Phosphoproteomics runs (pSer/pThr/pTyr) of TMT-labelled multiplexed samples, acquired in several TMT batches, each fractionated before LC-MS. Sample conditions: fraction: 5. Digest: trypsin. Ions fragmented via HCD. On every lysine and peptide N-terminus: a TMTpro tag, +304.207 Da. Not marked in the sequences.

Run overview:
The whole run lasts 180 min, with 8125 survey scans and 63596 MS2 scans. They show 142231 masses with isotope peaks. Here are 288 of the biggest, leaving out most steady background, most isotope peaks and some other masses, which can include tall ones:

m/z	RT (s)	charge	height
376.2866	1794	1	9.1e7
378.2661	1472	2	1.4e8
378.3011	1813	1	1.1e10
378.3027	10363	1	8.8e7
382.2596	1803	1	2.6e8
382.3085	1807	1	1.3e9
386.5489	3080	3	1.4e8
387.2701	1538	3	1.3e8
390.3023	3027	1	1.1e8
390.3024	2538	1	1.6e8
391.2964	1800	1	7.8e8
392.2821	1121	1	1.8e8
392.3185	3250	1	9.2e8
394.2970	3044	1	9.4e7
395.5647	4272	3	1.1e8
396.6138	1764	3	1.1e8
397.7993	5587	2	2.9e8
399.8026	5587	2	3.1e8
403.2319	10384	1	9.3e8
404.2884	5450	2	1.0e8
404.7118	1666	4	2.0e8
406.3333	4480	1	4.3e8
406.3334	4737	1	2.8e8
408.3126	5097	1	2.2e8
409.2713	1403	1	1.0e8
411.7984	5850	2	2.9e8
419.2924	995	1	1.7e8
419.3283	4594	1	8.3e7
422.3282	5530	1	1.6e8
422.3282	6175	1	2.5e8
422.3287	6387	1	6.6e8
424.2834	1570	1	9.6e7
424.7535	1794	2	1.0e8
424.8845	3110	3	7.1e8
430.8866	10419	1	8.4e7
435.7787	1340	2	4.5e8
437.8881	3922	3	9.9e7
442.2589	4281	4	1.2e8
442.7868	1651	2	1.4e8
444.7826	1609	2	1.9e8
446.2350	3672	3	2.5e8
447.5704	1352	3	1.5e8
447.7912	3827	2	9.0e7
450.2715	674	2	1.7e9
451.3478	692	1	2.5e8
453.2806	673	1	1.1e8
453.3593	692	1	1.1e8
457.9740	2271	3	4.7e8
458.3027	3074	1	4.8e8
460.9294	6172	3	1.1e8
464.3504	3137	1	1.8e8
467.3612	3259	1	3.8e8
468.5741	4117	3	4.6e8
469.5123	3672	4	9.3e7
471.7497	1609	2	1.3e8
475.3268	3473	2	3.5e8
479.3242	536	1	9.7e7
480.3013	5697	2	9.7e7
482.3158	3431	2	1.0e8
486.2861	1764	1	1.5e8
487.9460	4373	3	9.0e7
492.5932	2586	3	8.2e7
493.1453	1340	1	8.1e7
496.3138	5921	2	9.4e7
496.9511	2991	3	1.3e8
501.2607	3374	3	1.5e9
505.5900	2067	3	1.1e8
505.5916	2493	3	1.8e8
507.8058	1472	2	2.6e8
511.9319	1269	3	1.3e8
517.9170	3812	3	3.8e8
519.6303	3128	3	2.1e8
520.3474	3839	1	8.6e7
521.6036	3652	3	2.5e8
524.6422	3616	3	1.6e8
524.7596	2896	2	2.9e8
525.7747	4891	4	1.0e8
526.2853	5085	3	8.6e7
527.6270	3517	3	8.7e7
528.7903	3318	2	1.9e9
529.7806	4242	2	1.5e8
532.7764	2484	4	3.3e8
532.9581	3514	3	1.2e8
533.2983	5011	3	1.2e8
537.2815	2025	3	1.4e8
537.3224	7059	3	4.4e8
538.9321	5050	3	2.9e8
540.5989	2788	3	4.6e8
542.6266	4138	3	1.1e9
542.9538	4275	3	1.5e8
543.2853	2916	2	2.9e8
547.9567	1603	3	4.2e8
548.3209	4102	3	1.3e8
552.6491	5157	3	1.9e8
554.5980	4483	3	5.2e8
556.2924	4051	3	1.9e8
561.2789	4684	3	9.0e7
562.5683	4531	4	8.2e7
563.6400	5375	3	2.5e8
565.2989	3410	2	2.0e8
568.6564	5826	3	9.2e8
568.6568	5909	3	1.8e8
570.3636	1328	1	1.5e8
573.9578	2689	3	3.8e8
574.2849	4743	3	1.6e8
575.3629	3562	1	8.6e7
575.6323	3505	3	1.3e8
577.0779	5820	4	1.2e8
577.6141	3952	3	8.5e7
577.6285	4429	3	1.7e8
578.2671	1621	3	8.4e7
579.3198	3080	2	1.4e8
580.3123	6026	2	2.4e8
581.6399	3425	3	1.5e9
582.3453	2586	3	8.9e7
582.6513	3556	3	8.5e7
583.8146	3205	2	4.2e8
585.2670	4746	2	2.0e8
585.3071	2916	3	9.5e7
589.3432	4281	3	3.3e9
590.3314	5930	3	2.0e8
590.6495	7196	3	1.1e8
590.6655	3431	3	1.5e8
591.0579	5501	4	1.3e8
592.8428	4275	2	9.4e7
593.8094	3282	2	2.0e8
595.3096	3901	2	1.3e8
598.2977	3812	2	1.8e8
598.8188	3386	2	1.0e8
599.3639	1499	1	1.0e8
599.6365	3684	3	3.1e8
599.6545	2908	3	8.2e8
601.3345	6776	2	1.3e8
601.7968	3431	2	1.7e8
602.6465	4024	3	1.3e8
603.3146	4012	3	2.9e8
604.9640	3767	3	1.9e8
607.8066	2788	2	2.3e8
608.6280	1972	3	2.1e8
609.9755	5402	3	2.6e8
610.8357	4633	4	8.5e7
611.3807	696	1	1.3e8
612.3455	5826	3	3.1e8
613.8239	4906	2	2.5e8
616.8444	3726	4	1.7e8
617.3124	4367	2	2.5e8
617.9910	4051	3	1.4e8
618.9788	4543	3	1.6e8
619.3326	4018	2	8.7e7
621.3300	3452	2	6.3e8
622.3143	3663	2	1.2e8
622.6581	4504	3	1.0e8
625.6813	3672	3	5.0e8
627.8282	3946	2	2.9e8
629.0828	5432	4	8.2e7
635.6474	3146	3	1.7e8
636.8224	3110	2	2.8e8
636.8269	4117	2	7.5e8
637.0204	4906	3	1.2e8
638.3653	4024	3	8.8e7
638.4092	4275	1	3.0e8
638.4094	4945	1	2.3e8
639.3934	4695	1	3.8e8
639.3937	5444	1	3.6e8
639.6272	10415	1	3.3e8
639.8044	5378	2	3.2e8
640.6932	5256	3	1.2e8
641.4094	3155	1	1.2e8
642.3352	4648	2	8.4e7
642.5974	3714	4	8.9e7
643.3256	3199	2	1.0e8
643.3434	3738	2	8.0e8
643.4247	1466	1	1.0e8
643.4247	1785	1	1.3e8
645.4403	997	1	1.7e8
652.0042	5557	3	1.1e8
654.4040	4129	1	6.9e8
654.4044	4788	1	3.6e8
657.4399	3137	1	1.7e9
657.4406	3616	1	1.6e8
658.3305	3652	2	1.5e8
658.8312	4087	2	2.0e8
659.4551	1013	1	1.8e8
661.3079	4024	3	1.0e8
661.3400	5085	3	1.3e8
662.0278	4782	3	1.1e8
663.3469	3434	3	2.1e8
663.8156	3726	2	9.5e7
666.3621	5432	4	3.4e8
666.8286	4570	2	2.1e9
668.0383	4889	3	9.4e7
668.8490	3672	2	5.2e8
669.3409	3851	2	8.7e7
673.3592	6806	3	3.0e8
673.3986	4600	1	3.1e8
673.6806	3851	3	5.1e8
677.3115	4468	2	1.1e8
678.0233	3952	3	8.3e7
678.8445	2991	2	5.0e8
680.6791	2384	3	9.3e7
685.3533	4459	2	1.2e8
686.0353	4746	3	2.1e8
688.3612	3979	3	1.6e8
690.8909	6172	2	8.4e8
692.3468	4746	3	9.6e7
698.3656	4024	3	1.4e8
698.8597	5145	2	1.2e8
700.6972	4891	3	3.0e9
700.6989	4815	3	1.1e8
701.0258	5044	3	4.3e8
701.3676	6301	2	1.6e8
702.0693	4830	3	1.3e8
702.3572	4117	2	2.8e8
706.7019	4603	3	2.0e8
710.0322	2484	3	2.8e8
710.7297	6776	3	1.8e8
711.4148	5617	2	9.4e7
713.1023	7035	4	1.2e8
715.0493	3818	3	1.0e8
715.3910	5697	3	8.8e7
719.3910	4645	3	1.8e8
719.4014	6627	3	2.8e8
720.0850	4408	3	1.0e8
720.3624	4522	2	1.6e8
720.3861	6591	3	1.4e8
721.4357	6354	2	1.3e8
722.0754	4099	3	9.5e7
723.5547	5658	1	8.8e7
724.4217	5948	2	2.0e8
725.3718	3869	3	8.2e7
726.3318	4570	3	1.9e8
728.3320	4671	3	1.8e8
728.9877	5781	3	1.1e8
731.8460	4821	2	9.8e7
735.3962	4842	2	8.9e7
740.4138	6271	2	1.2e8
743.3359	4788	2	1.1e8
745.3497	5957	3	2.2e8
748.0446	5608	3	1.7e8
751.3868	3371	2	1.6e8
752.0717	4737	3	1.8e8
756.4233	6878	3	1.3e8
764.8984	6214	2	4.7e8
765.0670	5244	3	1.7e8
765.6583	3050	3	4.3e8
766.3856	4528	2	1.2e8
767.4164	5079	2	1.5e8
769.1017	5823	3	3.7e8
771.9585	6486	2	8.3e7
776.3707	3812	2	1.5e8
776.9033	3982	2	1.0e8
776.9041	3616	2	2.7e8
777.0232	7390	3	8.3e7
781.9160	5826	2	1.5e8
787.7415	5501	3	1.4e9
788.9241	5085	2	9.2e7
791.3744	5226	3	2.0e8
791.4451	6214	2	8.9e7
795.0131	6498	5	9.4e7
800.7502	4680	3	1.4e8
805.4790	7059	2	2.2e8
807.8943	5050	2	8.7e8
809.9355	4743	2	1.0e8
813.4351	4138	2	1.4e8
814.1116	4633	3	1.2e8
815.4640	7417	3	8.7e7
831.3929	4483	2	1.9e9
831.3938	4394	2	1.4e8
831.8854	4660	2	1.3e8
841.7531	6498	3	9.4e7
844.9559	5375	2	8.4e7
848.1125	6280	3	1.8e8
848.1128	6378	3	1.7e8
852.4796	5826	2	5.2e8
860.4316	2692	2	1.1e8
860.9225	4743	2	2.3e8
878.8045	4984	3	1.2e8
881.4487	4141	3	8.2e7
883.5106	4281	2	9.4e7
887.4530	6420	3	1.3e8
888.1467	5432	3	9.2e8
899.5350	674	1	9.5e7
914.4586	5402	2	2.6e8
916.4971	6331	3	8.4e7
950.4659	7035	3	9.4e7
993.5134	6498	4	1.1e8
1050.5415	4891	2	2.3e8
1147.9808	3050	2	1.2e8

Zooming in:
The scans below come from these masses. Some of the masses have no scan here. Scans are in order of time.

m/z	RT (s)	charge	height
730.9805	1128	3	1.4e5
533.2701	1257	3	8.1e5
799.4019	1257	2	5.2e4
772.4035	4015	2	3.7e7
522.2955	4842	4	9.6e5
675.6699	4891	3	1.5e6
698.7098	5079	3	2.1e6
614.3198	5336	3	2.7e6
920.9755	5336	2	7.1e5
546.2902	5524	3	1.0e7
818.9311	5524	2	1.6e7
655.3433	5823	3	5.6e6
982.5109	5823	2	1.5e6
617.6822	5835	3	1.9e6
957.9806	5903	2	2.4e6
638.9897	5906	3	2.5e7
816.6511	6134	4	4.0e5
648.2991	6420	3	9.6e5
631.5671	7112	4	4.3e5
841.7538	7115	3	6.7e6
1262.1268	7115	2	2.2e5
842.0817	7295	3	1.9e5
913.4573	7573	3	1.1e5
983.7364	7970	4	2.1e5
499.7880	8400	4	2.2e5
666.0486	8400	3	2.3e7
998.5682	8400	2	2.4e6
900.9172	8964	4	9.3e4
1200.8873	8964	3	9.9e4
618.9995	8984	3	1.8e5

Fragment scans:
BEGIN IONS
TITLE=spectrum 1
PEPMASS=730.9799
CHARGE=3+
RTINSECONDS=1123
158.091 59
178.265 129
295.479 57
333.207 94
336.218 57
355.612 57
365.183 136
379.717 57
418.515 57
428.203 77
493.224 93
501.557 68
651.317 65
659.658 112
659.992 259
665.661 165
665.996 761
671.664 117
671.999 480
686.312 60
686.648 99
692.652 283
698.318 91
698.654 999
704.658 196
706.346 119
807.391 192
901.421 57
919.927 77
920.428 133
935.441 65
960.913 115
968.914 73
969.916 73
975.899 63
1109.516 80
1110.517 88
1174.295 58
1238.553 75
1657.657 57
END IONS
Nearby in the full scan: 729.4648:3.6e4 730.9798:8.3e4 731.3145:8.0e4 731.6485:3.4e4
Best candidate: S(ph)RTGS(ph)ESSQTGASATSGR - toss-up / SRT(ph)GS(ph)ESSQTGASATSGR - long shot
The fragments leave the site open.
Matched peaks under the best match: 706.346 [y8]; 807.391 [y9]; 935.441 [y10]; 1109.516 [y12]; 1238.553 [y13]; 365.183 [b3^2]; 158.091 [y1-NH3]; 428.203 [b5-H3PO4^2]; 698.318 [p-H3PO4^3]; 1110.517 [y12 isotope]

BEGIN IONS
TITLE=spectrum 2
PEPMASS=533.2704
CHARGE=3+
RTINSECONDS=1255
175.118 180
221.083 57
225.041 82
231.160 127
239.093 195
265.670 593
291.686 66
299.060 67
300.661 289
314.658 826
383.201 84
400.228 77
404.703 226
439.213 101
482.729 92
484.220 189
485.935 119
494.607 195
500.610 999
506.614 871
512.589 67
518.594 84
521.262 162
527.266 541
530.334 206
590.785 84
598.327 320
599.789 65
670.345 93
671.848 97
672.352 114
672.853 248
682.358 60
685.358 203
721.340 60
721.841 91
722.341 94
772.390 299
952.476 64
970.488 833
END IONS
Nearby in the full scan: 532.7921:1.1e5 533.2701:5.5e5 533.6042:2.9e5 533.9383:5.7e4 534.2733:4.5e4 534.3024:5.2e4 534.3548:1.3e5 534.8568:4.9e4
Best candidate: RS(ph)PTSSPTPQR - near certain
Matched peaks: 175.118 [y1]; 400.228 [y3]; 598.327 [y5]; 685.358 [y6]; 772.390 [y7]; 970.488 [y9]; 231.160 [b1^2]; 314.658 [b2^2]; 599.789 [b8^2]; 383.201 [y3-NH3]; 952.476 [y9-H2O]; 530.334 [b2-H3PO4]; 265.670 [b2-H3PO4^2]; 404.703 [b4-H2O^2]; 590.785 [b8-H2O^2]; 500.610 [p-H3PO4^3]; 527.266 [p-H2O^3]

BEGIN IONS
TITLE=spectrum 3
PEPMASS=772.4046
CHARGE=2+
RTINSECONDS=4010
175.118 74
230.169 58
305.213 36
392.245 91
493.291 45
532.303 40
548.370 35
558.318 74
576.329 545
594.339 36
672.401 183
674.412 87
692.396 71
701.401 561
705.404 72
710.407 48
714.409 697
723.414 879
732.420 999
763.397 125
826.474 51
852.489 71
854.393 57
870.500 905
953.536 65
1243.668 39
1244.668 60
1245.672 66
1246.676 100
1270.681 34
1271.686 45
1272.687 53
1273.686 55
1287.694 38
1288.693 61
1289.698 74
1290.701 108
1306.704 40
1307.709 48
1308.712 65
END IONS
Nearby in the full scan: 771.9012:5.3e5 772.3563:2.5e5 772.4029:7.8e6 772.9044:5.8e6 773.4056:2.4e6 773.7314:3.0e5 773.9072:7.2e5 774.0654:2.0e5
Best candidate: STT(ph)PTPSVITR - toss-up
Matched peaks: 175.118 [y1]; 672.401 [y6]; 870.500 [y8]; 392.245 [b1]; 493.291 [b2]; 558.318 [y5-NH3]; 852.489 [y8-H2O]; 953.536 [y9-H3PO4]; 576.329 [b3-H3PO4]; 854.393 [b5-H2O]; 723.414 [p-H3PO4^2]; 763.397 [p-H2O^2]; 305.213 [whole tag]

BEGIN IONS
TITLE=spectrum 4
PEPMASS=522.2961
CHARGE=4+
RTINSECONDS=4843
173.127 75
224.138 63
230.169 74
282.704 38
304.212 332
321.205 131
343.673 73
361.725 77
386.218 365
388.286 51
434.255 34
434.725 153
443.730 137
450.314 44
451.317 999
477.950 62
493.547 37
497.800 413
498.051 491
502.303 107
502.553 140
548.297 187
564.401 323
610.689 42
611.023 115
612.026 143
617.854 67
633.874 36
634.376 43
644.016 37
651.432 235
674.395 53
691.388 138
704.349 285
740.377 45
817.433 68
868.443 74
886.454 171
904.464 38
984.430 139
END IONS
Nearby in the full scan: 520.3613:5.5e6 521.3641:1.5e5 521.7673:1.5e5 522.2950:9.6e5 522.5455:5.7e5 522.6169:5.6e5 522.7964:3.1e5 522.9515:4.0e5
Best candidate: RPT(ph)LGVQLDDKR - toss-up
Matched peaks: 304.212 [y2^2]; 361.725 [y3^2]; 617.854 [y8^2]; 674.395 [y9^2]; 740.377 [b10^2]; 321.205 [b3-H3PO4^2]; 633.874 [b9-H3PO4^2]; 691.388 [b10-H3PO4^2]; 497.800 [p-H3PO4^4]; 498.051 [p-H3PO4^4 isotope]; 634.376 [b9-H3PO4^2 isotope]

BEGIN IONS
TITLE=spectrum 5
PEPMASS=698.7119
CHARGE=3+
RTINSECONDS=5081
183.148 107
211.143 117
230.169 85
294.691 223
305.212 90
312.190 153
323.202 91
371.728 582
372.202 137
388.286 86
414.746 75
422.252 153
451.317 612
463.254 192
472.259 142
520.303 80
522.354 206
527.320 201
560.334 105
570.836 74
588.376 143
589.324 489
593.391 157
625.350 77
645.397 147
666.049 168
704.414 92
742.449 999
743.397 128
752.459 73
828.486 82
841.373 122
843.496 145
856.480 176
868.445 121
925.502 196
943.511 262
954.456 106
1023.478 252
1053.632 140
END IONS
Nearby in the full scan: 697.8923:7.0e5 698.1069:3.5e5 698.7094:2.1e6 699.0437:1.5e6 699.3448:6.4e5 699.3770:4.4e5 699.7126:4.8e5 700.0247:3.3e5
Best candidate: GSAS(ph)PGLSPLTPGHK - near certain
Matched peaks: 451.317 [y1]; 588.376 [y2]; 294.691 [y2^2]; 645.397 [y3]; 323.202 [y3^2]; 742.449 [y4]; 371.728 [y4^2]; 843.496 [y5]; 422.252 [y5^2]; 1053.632 [y7]; 527.320 [y7^2]; 570.836 [y8^2]; 704.414 [y11^2]; 520.303 [b3]; 841.373 [b6]; 954.456 [b7]; 589.324 [b4-H3PO4]; 743.397 [b6-H3PO4]; 856.480 [b7-H3PO4]; 943.511 [b8-H3PO4]; 1023.478 [b8-H2O]; 666.049 [p-H3PO4^3]; 183.148 [internal PL-CO]; 211.143 [internal PL]; 312.190 [internal PLT]; 305.212 [whole tag]

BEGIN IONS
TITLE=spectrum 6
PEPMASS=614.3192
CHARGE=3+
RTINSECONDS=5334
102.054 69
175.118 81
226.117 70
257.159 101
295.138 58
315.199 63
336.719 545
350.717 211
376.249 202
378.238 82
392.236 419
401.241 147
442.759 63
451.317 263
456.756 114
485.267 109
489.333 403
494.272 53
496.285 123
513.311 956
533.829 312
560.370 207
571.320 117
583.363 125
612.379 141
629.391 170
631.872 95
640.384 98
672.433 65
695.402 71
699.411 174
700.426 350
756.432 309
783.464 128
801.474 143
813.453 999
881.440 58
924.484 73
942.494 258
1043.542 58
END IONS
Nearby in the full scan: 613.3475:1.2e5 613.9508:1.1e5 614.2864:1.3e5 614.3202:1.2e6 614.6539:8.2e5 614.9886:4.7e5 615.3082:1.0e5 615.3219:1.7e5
Best candidate: AIAS(ph)ATEGGSVPQIR - near certain
Matched peaks: 175.118 [y1]; 513.311 [y4]; 257.159 [y4^2]; 612.379 [y5]; 699.411 [y6]; 756.432 [y7]; 813.453 [y8]; 942.494 [y9]; 1043.542 [y10]; 376.249 [b1]; 489.333 [b2]; 560.370 [b3]; 496.285 [y4-NH3]; 924.484 [y9-H2O]; 629.391 [b4-H3PO4]; 700.426 [b5-H3PO4]; 801.474 [b6-H3PO4]; 881.440 [b6-H2O]; 226.117 [internal PQ]; 102.054 [immonium E]

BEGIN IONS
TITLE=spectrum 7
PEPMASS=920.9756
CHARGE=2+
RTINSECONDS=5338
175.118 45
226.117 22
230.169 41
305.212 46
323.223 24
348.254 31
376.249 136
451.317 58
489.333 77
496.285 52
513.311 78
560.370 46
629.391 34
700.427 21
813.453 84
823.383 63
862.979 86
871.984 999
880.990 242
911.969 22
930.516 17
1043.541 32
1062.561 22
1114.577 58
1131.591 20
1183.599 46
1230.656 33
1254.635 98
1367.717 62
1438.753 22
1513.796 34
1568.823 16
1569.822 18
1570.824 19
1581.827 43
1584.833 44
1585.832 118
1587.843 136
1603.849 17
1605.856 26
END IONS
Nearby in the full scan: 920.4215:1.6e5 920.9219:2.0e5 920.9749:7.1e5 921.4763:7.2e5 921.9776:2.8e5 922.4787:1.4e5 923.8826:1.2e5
The same neutral mass as scan 6, at another charge and at about the same time. The peaks in common include scan 6's b1, b2, b3, y1, y4, y8 and y10.
Best candidate: AIAS(ph)ATEGGSVPQIR - near certain
Matched peaks: 175.118 [y1]; 513.311 [y4]; 813.453 [y8]; 1043.541 [y10]; 1114.577 [y11]; 376.249 [b1]; 489.333 [b2]; 560.370 [b3]; 496.285 [y4-NH3]; 1183.599 [y12-H3PO4]; 1254.635 [y13-H3PO4]; 1367.717 [y14-H3PO4]; 629.391 [b4-H3PO4]; 700.427 [b5-H3PO4]; 930.516 [b7-H3PO4]; 1131.591 [b10-H3PO4]; 1230.656 [b11-H3PO4]; 348.254 [a1]; 871.984 [p-H3PO4^2]; 911.969 [p-H2O^2]; 226.117 [internal PQ]; 305.212 [whole tag]

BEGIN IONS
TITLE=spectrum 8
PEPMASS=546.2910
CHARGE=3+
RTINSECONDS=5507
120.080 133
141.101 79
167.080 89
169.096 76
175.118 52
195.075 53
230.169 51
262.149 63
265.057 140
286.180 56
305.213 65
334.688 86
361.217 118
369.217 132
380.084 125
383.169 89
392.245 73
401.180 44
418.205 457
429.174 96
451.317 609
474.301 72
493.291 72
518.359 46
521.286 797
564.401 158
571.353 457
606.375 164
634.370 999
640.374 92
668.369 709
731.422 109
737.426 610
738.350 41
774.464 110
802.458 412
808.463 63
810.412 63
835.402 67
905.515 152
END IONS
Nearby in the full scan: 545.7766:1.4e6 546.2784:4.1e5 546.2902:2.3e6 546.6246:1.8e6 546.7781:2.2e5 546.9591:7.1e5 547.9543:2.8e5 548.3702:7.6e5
Best candidate: SEIPAPS(ph)PIVSR - near certain
Matched peaks: 175.118 [y1]; 262.149 [y2]; 361.217 [y3]; 474.301 [y4]; 571.353 [y5]; 286.180 [y5^2]; 738.350 [y6]; 835.402 [y7]; 418.205 [y7^2]; 392.245 [b1]; 521.286 [b2]; 634.370 [b3]; 731.422 [b4]; 802.458 [b5]; 640.374 [y6-H3PO4]; 737.426 [y7-H3PO4]; 369.217 [y7-H3PO4^2]; 808.463 [y8-H3PO4]; 905.515 [y9-H3PO4]; 493.291 [a2]; 606.375 [a3]; 774.464 [a5]; 141.101 [internal PA-CO]; 169.096 [internal PA]; 265.057 [internal PS(ph)]; 305.213 [whole tag]

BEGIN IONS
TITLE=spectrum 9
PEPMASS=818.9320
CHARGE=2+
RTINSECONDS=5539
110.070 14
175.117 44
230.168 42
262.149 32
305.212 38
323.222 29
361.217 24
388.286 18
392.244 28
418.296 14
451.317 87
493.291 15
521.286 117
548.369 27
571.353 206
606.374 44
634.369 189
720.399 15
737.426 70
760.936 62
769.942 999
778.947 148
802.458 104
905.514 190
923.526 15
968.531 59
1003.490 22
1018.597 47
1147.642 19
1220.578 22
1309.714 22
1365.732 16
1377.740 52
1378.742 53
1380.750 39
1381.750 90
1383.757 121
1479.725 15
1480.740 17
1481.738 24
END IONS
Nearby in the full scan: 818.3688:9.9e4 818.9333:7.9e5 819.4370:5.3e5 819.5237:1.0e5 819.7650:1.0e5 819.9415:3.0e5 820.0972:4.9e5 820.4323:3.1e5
The same neutral mass as scan 8, in a different charge state. Recurring here: that scan's b1, b2, b3, b5, y1, y2, y3 and y5.
Best candidate: SEIPAPS(ph)PIVSR - near certain
Matched peaks: 175.117 [y1]; 262.149 [y2]; 361.217 [y3]; 571.353 [y5]; 1003.490 [y9]; 392.244 [b1]; 521.286 [b2]; 634.369 [b3]; 802.458 [b5]; 737.426 [y7-H3PO4]; 905.514 [y9-H3PO4]; 1018.597 [y10-H3PO4]; 1147.642 [y11-H3PO4]; 968.531 [b7-H3PO4]; 493.291 [a2]; 606.374 [a3]; 769.942 [p-H3PO4^2]; 305.212 [whole tag]

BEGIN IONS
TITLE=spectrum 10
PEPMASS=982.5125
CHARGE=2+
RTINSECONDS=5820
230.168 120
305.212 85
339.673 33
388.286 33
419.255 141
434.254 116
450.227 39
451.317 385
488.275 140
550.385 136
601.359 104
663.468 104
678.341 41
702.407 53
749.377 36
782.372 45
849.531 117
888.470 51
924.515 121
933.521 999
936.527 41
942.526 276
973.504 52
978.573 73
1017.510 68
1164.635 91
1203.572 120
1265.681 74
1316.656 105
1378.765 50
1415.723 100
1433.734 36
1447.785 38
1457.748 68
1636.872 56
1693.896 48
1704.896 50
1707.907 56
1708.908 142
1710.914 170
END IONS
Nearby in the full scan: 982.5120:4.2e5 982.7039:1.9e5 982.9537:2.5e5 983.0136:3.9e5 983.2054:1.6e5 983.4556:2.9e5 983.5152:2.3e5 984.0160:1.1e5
Best candidate: unassigned

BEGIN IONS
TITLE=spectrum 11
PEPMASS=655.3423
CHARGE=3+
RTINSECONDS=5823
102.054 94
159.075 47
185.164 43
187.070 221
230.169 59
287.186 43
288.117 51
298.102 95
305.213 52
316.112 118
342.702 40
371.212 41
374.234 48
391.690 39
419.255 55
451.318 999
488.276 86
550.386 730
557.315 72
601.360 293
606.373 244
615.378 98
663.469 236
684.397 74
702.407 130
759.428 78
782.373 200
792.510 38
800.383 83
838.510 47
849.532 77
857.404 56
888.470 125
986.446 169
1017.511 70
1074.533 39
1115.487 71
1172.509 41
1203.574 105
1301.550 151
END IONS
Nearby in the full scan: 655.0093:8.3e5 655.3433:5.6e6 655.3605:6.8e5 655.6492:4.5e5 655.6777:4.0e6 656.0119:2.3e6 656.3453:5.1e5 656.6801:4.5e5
Best candidate: NS(ph)LTGEEGELVK - near certain
Matched peaks: 451.318 [y1]; 550.386 [y2]; 663.469 [y3]; 792.510 [y4]; 849.532 [y5]; 419.255 [b1]; 800.383 [b4]; 857.404 [b5]; 986.446 [b6]; 1115.487 [b7]; 1172.509 [b8]; 1301.550 [b9]; 488.276 [b2-H3PO4]; 601.360 [b3-H3PO4]; 702.407 [b4-H3PO4]; 782.373 [b4-H2O]; 759.428 [b5-H3PO4]; 888.470 [b6-H3PO4]; 1017.511 [b7-H3PO4]; 1074.533 [b8-H3PO4]; 1203.574 [b9-H3PO4]; 159.075 [internal TG]; 187.070 [internal GE]; 288.117 [internal TGE]; 298.102 [internal GEE-H2O]; 316.112 [internal GEE]; 102.054 [immonium E]; 305.213 [whole tag]

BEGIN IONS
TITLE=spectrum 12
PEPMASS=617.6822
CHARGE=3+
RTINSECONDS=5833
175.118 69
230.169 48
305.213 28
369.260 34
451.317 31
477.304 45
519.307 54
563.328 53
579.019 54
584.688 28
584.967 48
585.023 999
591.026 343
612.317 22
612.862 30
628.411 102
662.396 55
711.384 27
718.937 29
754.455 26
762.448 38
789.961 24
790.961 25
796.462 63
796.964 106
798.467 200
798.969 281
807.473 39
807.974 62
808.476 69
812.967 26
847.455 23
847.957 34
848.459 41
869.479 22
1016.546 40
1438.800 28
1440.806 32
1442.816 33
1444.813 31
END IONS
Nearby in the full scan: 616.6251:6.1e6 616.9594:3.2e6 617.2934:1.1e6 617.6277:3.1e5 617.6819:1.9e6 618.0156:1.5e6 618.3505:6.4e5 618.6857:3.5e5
Best candidate: KFS(ph)GDVVLAAR - near certain
Matched peaks: 175.118 [y1]; 628.411 [y6]; 369.260 [b1^2]; 612.317 [b5^2]; 711.384 [b7^2]; 869.479 [y9-H3PO4]; 1016.546 [y10-H3PO4]; 477.304 [b3-H3PO4^2]; 563.328 [b5-H3PO4^2]; 612.862 [b6-H3PO4^2]; 662.396 [b7-H3PO4^2]; 718.937 [b8-H3PO4^2]; 754.455 [b9-H3PO4^2]; 585.023 [p-H3PO4^3]; 305.213 [whole tag]

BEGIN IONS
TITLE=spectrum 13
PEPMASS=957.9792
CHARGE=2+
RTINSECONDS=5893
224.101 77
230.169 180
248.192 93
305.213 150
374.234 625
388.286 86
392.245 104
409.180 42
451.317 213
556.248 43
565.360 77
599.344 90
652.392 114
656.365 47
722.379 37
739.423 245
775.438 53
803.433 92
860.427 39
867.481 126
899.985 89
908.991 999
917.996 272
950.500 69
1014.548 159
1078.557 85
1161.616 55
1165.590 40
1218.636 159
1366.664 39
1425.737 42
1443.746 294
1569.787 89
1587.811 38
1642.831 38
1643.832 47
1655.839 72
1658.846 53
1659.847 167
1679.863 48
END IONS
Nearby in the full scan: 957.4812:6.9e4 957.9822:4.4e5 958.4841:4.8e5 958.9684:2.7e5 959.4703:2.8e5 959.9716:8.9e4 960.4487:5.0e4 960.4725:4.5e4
Best candidate: S(ph)PQGFFQSSNK - near certain
Matched peaks: 451.317 [y1]; 565.360 [y2]; 652.392 [y3]; 739.423 [y4]; 867.481 [y5]; 1014.548 [y6]; 1161.616 [y7]; 1218.636 [y8]; 1443.746 [y10]; 722.379 [y10^2]; 1425.737 [y10-H2O]; 599.344 [b3-H3PO4]; 656.365 [b4-H3PO4]; 803.433 [b5-H3PO4]; 950.500 [b6-H3PO4]; 1078.557 [b7-H3PO4]; 1165.590 [b8-H3PO4]; 1366.664 [b10-H3PO4]; 908.991 [p-H3PO4^2]; 305.213 [whole tag]

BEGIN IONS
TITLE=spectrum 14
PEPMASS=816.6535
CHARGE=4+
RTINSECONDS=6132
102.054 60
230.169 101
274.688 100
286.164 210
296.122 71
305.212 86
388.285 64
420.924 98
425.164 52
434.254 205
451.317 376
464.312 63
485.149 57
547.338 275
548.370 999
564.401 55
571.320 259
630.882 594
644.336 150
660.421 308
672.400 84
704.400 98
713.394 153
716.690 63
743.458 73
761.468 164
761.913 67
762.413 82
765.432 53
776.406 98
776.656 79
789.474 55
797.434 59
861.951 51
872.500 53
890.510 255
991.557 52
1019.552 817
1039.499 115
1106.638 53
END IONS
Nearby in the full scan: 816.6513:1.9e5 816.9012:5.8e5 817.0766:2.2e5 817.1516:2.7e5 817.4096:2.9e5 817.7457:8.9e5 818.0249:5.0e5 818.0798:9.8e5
Best candidate: EHEIVAN(deam)SNMDQALPETNEEASPK as its M+1 isotope - long shot / EHEIVANSN(deam)MDQALPETNEEASPK as its M+1 isotope - long shot / EHEIVANSNMDQALPETN(deam)EEASPK as its M+1 isotope - long shot
Matched peaks under the best match: 451.317 [y1]; 548.370 [y2]; 274.688 [y2^2]; 1039.499 [y16^2]; 434.254 [b1]; 286.164 [b2^2]; 102.054 [immonium E]; 305.212 [whole tag]

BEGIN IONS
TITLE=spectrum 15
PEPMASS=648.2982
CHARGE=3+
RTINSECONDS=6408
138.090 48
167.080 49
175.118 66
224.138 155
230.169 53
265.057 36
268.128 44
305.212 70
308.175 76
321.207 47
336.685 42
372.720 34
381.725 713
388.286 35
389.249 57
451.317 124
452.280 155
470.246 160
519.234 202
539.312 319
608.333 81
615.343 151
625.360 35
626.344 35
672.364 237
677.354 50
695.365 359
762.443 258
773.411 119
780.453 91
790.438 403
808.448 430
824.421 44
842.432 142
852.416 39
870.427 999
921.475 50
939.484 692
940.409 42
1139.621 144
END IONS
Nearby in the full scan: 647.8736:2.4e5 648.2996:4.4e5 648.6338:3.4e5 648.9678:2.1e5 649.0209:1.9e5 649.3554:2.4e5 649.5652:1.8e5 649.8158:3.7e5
Best candidate: FSSS(ph)IPS(ph)TGPETLR - very likely / FSS(ph)SIPS(ph)TGPETLR - long shot
The fragments leave the site open.
Matched peaks under the best match: 175.118 [y1]; 389.249 [y3]; 615.343 [y5]; 308.175 [y5^2]; 672.364 [y6]; 336.685 [y6^2]; 773.411 [y7]; 940.409 [y8]; 519.234 [y9^2]; 452.280 [b1]; 539.312 [b2]; 626.344 [b3]; 842.432 [y8-H3PO4]; 939.484 [y9-H3PO4]; 470.246 [y9-H3PO4^2]; 608.333 [b3-H2O]; 695.365 [b4-H3PO4]; 808.448 [b5-H3PO4]; 265.057 [internal PS(ph)]; 305.212 [whole tag]

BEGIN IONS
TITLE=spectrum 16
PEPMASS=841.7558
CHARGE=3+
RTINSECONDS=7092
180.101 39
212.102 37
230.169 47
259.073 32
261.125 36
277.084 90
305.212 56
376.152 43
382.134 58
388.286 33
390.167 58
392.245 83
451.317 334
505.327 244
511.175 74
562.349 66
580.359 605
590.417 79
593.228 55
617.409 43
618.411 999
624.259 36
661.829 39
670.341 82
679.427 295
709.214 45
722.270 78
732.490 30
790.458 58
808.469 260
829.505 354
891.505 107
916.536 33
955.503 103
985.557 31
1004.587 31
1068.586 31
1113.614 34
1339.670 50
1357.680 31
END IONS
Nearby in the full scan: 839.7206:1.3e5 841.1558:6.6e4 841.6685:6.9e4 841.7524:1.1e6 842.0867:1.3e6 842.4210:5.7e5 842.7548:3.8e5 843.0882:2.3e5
Best candidate: SLLPNSS(ph)QDELM(ox)EVEK - very likely
Matched peaks: 451.317 [y1]; 580.359 [y2]; 679.427 [y3]; 808.469 [y4]; 955.503 [y5]; 1068.586 [y6]; 392.245 [b1]; 505.327 [b2]; 618.411 [b3]; 829.505 [b5]; 916.536 [b6]; 562.349 [y2-H2O]; 790.458 [y4-H2O]; 891.505 [y5-CH4SO]; 1004.587 [y6-CH4SO]; 985.557 [b7-H3PO4]; 1113.614 [b8-H3PO4]; 1357.680 [b10-H3PO4]; 590.417 [a3]; 212.102 [internal PN]; 259.073 [internal M(ox)E-H2O]; 261.125 [internal LM(ox)]; 277.084 [internal M(ox)E]; 376.152 [internal M(ox)EV]; 390.167 [internal ELM(ox)]; 709.214 [internal PNSS(ph)QD]; 305.212 [whole tag]

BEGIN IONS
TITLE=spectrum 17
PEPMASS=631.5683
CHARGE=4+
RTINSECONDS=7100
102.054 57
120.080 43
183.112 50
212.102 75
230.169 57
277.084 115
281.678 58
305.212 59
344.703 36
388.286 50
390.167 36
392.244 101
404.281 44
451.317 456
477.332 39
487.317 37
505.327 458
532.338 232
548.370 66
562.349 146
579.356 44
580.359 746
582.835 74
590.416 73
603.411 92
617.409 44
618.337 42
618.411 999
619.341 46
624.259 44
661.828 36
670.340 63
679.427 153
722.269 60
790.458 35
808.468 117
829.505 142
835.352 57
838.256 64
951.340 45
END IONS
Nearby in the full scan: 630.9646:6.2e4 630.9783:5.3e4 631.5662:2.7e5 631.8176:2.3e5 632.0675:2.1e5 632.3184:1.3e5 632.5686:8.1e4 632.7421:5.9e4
Same neutral mass as scan 16, in a different charge state and at about the same time. Shared peaks include that scan's b1, b2, b3, b5, y1, y2, y3 and y4.
Best candidate: SLLPNSS(ph)QDELM(ox)EVEK - toss-up / SLLPNS(ph)SQDELM(ox)EVEK - long shot
The fragments leave the site open.
Matched peaks under the best match: 451.317 [y1]; 580.359 [y2]; 679.427 [y3]; 808.468 [y4]; 392.244 [b1]; 505.327 [b2]; 618.411 [b3]; 829.505 [b5]; 562.349 [y2-H2O]; 281.678 [y2-H2O^2]; 790.458 [y4-H2O]; 487.317 [b2-H2O]; 477.332 [a2]; 590.416 [a3]; 212.102 [internal PN]; 277.084 [internal M(ox)E]; 390.167 [internal ELM(ox)]; 102.054 [immonium E]; 305.212 [whole tag]

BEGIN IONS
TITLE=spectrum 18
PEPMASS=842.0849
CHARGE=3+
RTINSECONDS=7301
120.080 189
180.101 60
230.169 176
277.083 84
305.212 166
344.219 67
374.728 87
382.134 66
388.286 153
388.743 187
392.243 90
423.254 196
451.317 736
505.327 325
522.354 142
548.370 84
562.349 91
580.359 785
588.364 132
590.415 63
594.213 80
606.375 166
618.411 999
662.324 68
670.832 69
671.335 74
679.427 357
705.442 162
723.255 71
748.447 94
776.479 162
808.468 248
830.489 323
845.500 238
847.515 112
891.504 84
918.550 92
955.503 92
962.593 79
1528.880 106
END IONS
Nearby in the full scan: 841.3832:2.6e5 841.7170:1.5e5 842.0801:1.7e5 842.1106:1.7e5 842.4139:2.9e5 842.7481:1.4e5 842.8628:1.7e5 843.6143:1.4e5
Compared with scan 16, the neutral mass is about 0.99 Da heavier. Recurring here: that scan's b1, b2, b3, y1, y2, y3, y4 and y5. Moved by the same mass: scan 16's b5 to 830.489.
Best candidate: SLLPN(deam)S(ph)SQDELM(ox)EVEK - likely / SLLPNS(ph)SQDELM(ox)EVEK as its M+1 isotope - long shot
The extra dalton could be deamidation or an isotope peak.
Matched peaks under the best match: 451.317 [y1]; 580.359 [y2]; 679.427 [y3]; 808.468 [y4]; 955.503 [y5]; 392.243 [b1]; 505.327 [b2]; 618.411 [b3]; 830.489 [b5]; 562.349 [y2-H2O]; 891.504 [y5-CH4SO]; 590.415 [a3]; 277.083 [internal M(ox)E]; 305.212 [whole tag]

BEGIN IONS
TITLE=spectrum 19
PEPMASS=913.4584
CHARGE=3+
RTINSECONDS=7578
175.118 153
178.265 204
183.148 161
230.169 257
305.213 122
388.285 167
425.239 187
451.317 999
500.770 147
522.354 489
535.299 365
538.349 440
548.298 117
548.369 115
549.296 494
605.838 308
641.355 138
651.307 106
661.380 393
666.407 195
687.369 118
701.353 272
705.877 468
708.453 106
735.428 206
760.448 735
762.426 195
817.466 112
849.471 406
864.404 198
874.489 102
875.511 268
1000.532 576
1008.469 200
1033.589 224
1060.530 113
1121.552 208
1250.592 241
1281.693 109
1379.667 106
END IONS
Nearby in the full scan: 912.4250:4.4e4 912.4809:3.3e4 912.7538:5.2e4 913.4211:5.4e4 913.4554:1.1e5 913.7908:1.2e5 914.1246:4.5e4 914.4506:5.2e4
Best candidate: DQLVGGGS(ph)PLAEVALNS(ph)QSK - very likely
Matched peaks: 451.317 [y1]; 538.349 [y2]; 666.407 [y3]; 1060.530 [y6]; 548.298 [b2]; 661.380 [b3]; 760.448 [b4]; 817.466 [b5]; 874.489 [b6]; 735.428 [y4-H3PO4]; 849.471 [y5-H3PO4]; 425.239 [y5-H3PO4^2]; 1033.589 [y7-H3PO4]; 1000.532 [b8-H3PO4]; 305.213 [whole tag]

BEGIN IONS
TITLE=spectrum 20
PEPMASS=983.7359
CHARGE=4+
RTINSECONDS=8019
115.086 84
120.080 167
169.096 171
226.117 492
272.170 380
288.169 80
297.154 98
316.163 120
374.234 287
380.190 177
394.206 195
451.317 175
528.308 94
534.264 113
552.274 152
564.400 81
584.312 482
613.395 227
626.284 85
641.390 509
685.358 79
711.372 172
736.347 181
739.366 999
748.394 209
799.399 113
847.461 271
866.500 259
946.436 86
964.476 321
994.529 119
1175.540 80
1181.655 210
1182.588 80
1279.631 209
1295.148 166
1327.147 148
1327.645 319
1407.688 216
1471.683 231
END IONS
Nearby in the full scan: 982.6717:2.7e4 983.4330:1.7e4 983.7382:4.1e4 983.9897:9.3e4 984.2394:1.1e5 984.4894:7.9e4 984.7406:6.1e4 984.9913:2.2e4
Best candidate: S(ph)PGLPQPAFPPGQTAPVVFSTPQATQM(ox)NTPSQPR - very likely
Matched peaks: 272.170 [y2]; 584.312 [y5]; 685.358 [y6]; 799.399 [y7]; 946.436 [y8]; 1175.540 [y10]; 1471.683 [y13]; 736.347 [y13^2]; 1327.147 [y25^2]; 626.284 [b3]; 739.366 [b4]; 964.476 [b6]; 1279.631 [b9]; 1407.688 [y13-CH4SO]; 1295.148 [y25-CH4SO^2]; 528.308 [b3-H3PO4]; 641.390 [b4-H3PO4]; 866.500 [b6-H3PO4]; 1181.655 [b9-H3PO4]; 711.372 [a4]; 169.096 [internal PA]; 226.117 [internal PQ]; 297.154 [internal QPA]; 316.163 [internal PAF]; 380.190 [internal PPGQ]; 394.206 [internal PQPA]; 552.274 [internal PPGQTA]; 120.080 [immonium F]; 1327.645 [y25^2 isotope]

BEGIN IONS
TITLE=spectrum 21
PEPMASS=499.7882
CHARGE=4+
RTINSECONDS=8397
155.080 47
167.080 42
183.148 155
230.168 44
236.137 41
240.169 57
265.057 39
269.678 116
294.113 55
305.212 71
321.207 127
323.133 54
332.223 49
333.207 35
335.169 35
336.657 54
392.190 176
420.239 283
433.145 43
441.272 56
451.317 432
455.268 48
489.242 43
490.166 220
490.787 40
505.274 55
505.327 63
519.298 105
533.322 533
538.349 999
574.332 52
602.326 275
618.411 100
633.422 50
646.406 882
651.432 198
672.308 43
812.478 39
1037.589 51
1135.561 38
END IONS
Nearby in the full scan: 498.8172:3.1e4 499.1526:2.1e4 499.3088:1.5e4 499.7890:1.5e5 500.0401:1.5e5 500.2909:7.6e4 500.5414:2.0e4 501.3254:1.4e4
Best candidate: DLLPS(ph)PAGPILSK - very likely
Matched peaks: 451.317 [y1]; 538.349 [y2]; 269.678 [y2^2]; 651.432 [y3]; 420.239 [b1]; 533.322 [b2]; 646.406 [b3]; 1135.561 [b8]; 633.422 [y3-H2O]; 812.478 [b5-H3PO4]; 1037.589 [b8-H3PO4]; 505.327 [a2]; 618.411 [a3]; 155.080 [internal GP]; 265.057 [internal PS(ph)]; 433.145 [internal PS(ph)PA]; 490.166 [internal PS(ph)PAG]; 305.212 [whole tag]

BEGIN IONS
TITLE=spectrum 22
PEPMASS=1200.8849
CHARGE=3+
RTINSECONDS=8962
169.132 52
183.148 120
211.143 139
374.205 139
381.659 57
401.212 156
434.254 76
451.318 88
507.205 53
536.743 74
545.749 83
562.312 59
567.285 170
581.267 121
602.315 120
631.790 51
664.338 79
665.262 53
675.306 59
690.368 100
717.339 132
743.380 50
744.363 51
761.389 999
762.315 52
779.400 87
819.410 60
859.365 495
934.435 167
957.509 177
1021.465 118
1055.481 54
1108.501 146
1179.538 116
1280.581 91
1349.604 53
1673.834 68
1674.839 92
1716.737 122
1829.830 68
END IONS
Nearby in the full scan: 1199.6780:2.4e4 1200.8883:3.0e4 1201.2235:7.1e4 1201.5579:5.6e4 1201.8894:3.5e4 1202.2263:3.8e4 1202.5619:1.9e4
Best candidate: EQQEDSSATSFSDLPLYLDDPVPPPS(ph)PER - near certain
Matched peaks: 401.212 [y3]; 665.262 [y5]; 762.315 [y6]; 381.659 [y6^2]; 859.365 [y7]; 1055.481 [y9]; 434.254 [b1]; 562.312 [b2]; 690.368 [b3]; 819.410 [b4]; 934.435 [b5]; 1021.465 [b6]; 1108.501 [b7]; 1179.538 [b8]; 1280.581 [b9]; 1716.737 [b13]; 1829.830 [b14]; 567.285 [y5-H3PO4]; 664.338 [y6-H3PO4]; 761.389 [y7-H3PO4]; 957.509 [y9-H3PO4]; 1673.834 [y15-H3PO4]; 1349.604 [b10-H2O]; 183.148 [internal LP-CO]; 211.143 [internal LP]; 374.205 [internal PLY]; 507.205 [internal YLDD]; 602.315 [internal PLYLD]; 717.339 [internal PLYLDD]; 1674.839 [y15-H3PO4 isotope]

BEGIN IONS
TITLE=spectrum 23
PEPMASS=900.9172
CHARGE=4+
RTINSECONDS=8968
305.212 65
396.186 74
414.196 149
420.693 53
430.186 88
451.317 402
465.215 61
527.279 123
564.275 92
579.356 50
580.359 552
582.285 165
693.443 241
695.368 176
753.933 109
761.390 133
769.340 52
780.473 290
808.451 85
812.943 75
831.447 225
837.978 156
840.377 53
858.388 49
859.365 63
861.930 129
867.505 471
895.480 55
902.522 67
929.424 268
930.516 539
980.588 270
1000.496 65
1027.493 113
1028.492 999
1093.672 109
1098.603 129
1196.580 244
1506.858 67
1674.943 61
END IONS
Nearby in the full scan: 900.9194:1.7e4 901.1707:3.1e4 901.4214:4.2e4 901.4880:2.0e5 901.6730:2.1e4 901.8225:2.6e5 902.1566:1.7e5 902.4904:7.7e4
Best candidate: unassigned

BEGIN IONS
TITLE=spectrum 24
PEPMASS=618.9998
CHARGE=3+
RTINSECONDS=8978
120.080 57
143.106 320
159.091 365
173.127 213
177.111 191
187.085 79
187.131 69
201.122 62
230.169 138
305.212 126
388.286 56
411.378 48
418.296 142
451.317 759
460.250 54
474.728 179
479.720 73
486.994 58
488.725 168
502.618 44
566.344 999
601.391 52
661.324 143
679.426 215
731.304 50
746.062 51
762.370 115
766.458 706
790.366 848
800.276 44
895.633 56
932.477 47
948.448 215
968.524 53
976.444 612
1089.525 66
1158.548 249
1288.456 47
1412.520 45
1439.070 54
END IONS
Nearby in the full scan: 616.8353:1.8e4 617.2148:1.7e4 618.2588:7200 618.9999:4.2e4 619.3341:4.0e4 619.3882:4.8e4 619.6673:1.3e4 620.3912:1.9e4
Best candidate: LY(ph)EWISIDK - near certain
Matched peaks: 451.317 [y1]; 566.344 [y2]; 679.426 [y3]; 766.458 [y4]; 418.296 [b1]; 661.324 [b2]; 790.366 [b3]; 976.444 [b4]; 1089.525 [b5]; 1158.548 [b6-H2O]; 762.370 [a3]; 948.448 [a4]; 173.127 [internal IS-CO]; 201.122 [internal IS]; 159.091 [immonium W]; 305.212 [whole tag]

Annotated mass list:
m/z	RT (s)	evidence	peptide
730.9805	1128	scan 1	S(ph)RTGS(ph)ESSQTGASATSGR (site uncertain)
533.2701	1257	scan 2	RS(ph)PTSSPTPQR
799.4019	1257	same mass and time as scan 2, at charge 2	RS(ph)PTSSPTPQR
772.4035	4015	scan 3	STT(ph)PTPSVITR (uncertain)
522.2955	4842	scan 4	RPT(ph)LGVQLDDKR (only a guess)
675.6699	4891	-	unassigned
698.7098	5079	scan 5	GSAS(ph)PGLSPLTPGHK
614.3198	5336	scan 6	AIAS(ph)ATEGGSVPQIR
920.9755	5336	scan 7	AIAS(ph)ATEGGSVPQIR
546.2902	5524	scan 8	SEIPAPS(ph)PIVSR
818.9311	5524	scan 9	SEIPAPS(ph)PIVSR
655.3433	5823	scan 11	NS(ph)LTGEEGELVK
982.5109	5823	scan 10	unassigned
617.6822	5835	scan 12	KFS(ph)GDVVLAAR
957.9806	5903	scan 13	S(ph)PQGFFQSSNK
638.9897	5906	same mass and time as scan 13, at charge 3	S(ph)PQGFFQSSNK
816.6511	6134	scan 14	EHEIVAN(deam)SNMDQALPETNEEASPK as its M+1 isotope (only a guess)
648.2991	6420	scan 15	FSSS(ph)IPS(ph)TGPETLR (site uncertain)
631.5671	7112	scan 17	SLLPNSS(ph)QDELM(ox)EVEK (site uncertain)
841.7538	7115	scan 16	SLLPNSS(ph)QDELM(ox)EVEK
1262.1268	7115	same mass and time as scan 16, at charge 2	SLLPNSS(ph)QDELM(ox)EVEK
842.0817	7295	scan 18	SLLPN(deam)S(ph)SQDELM(ox)EVEK (uncertain)
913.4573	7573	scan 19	DQLVGGGS(ph)PLAEVALNS(ph)QSK
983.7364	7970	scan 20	S(ph)PGLPQPAFPPGQTAPVVFSTPQATQM(ox)NTPSQPR
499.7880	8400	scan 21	DLLPS(ph)PAGPILSK
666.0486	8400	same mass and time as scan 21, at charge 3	DLLPS(ph)PAGPILSK
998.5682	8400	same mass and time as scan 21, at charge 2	DLLPS(ph)PAGPILSK
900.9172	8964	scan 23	unassigned
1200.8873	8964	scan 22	EQQEDSSATSFSDLPLYLDDPVPPPS(ph)PER
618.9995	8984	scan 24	LY(ph)EWISIDK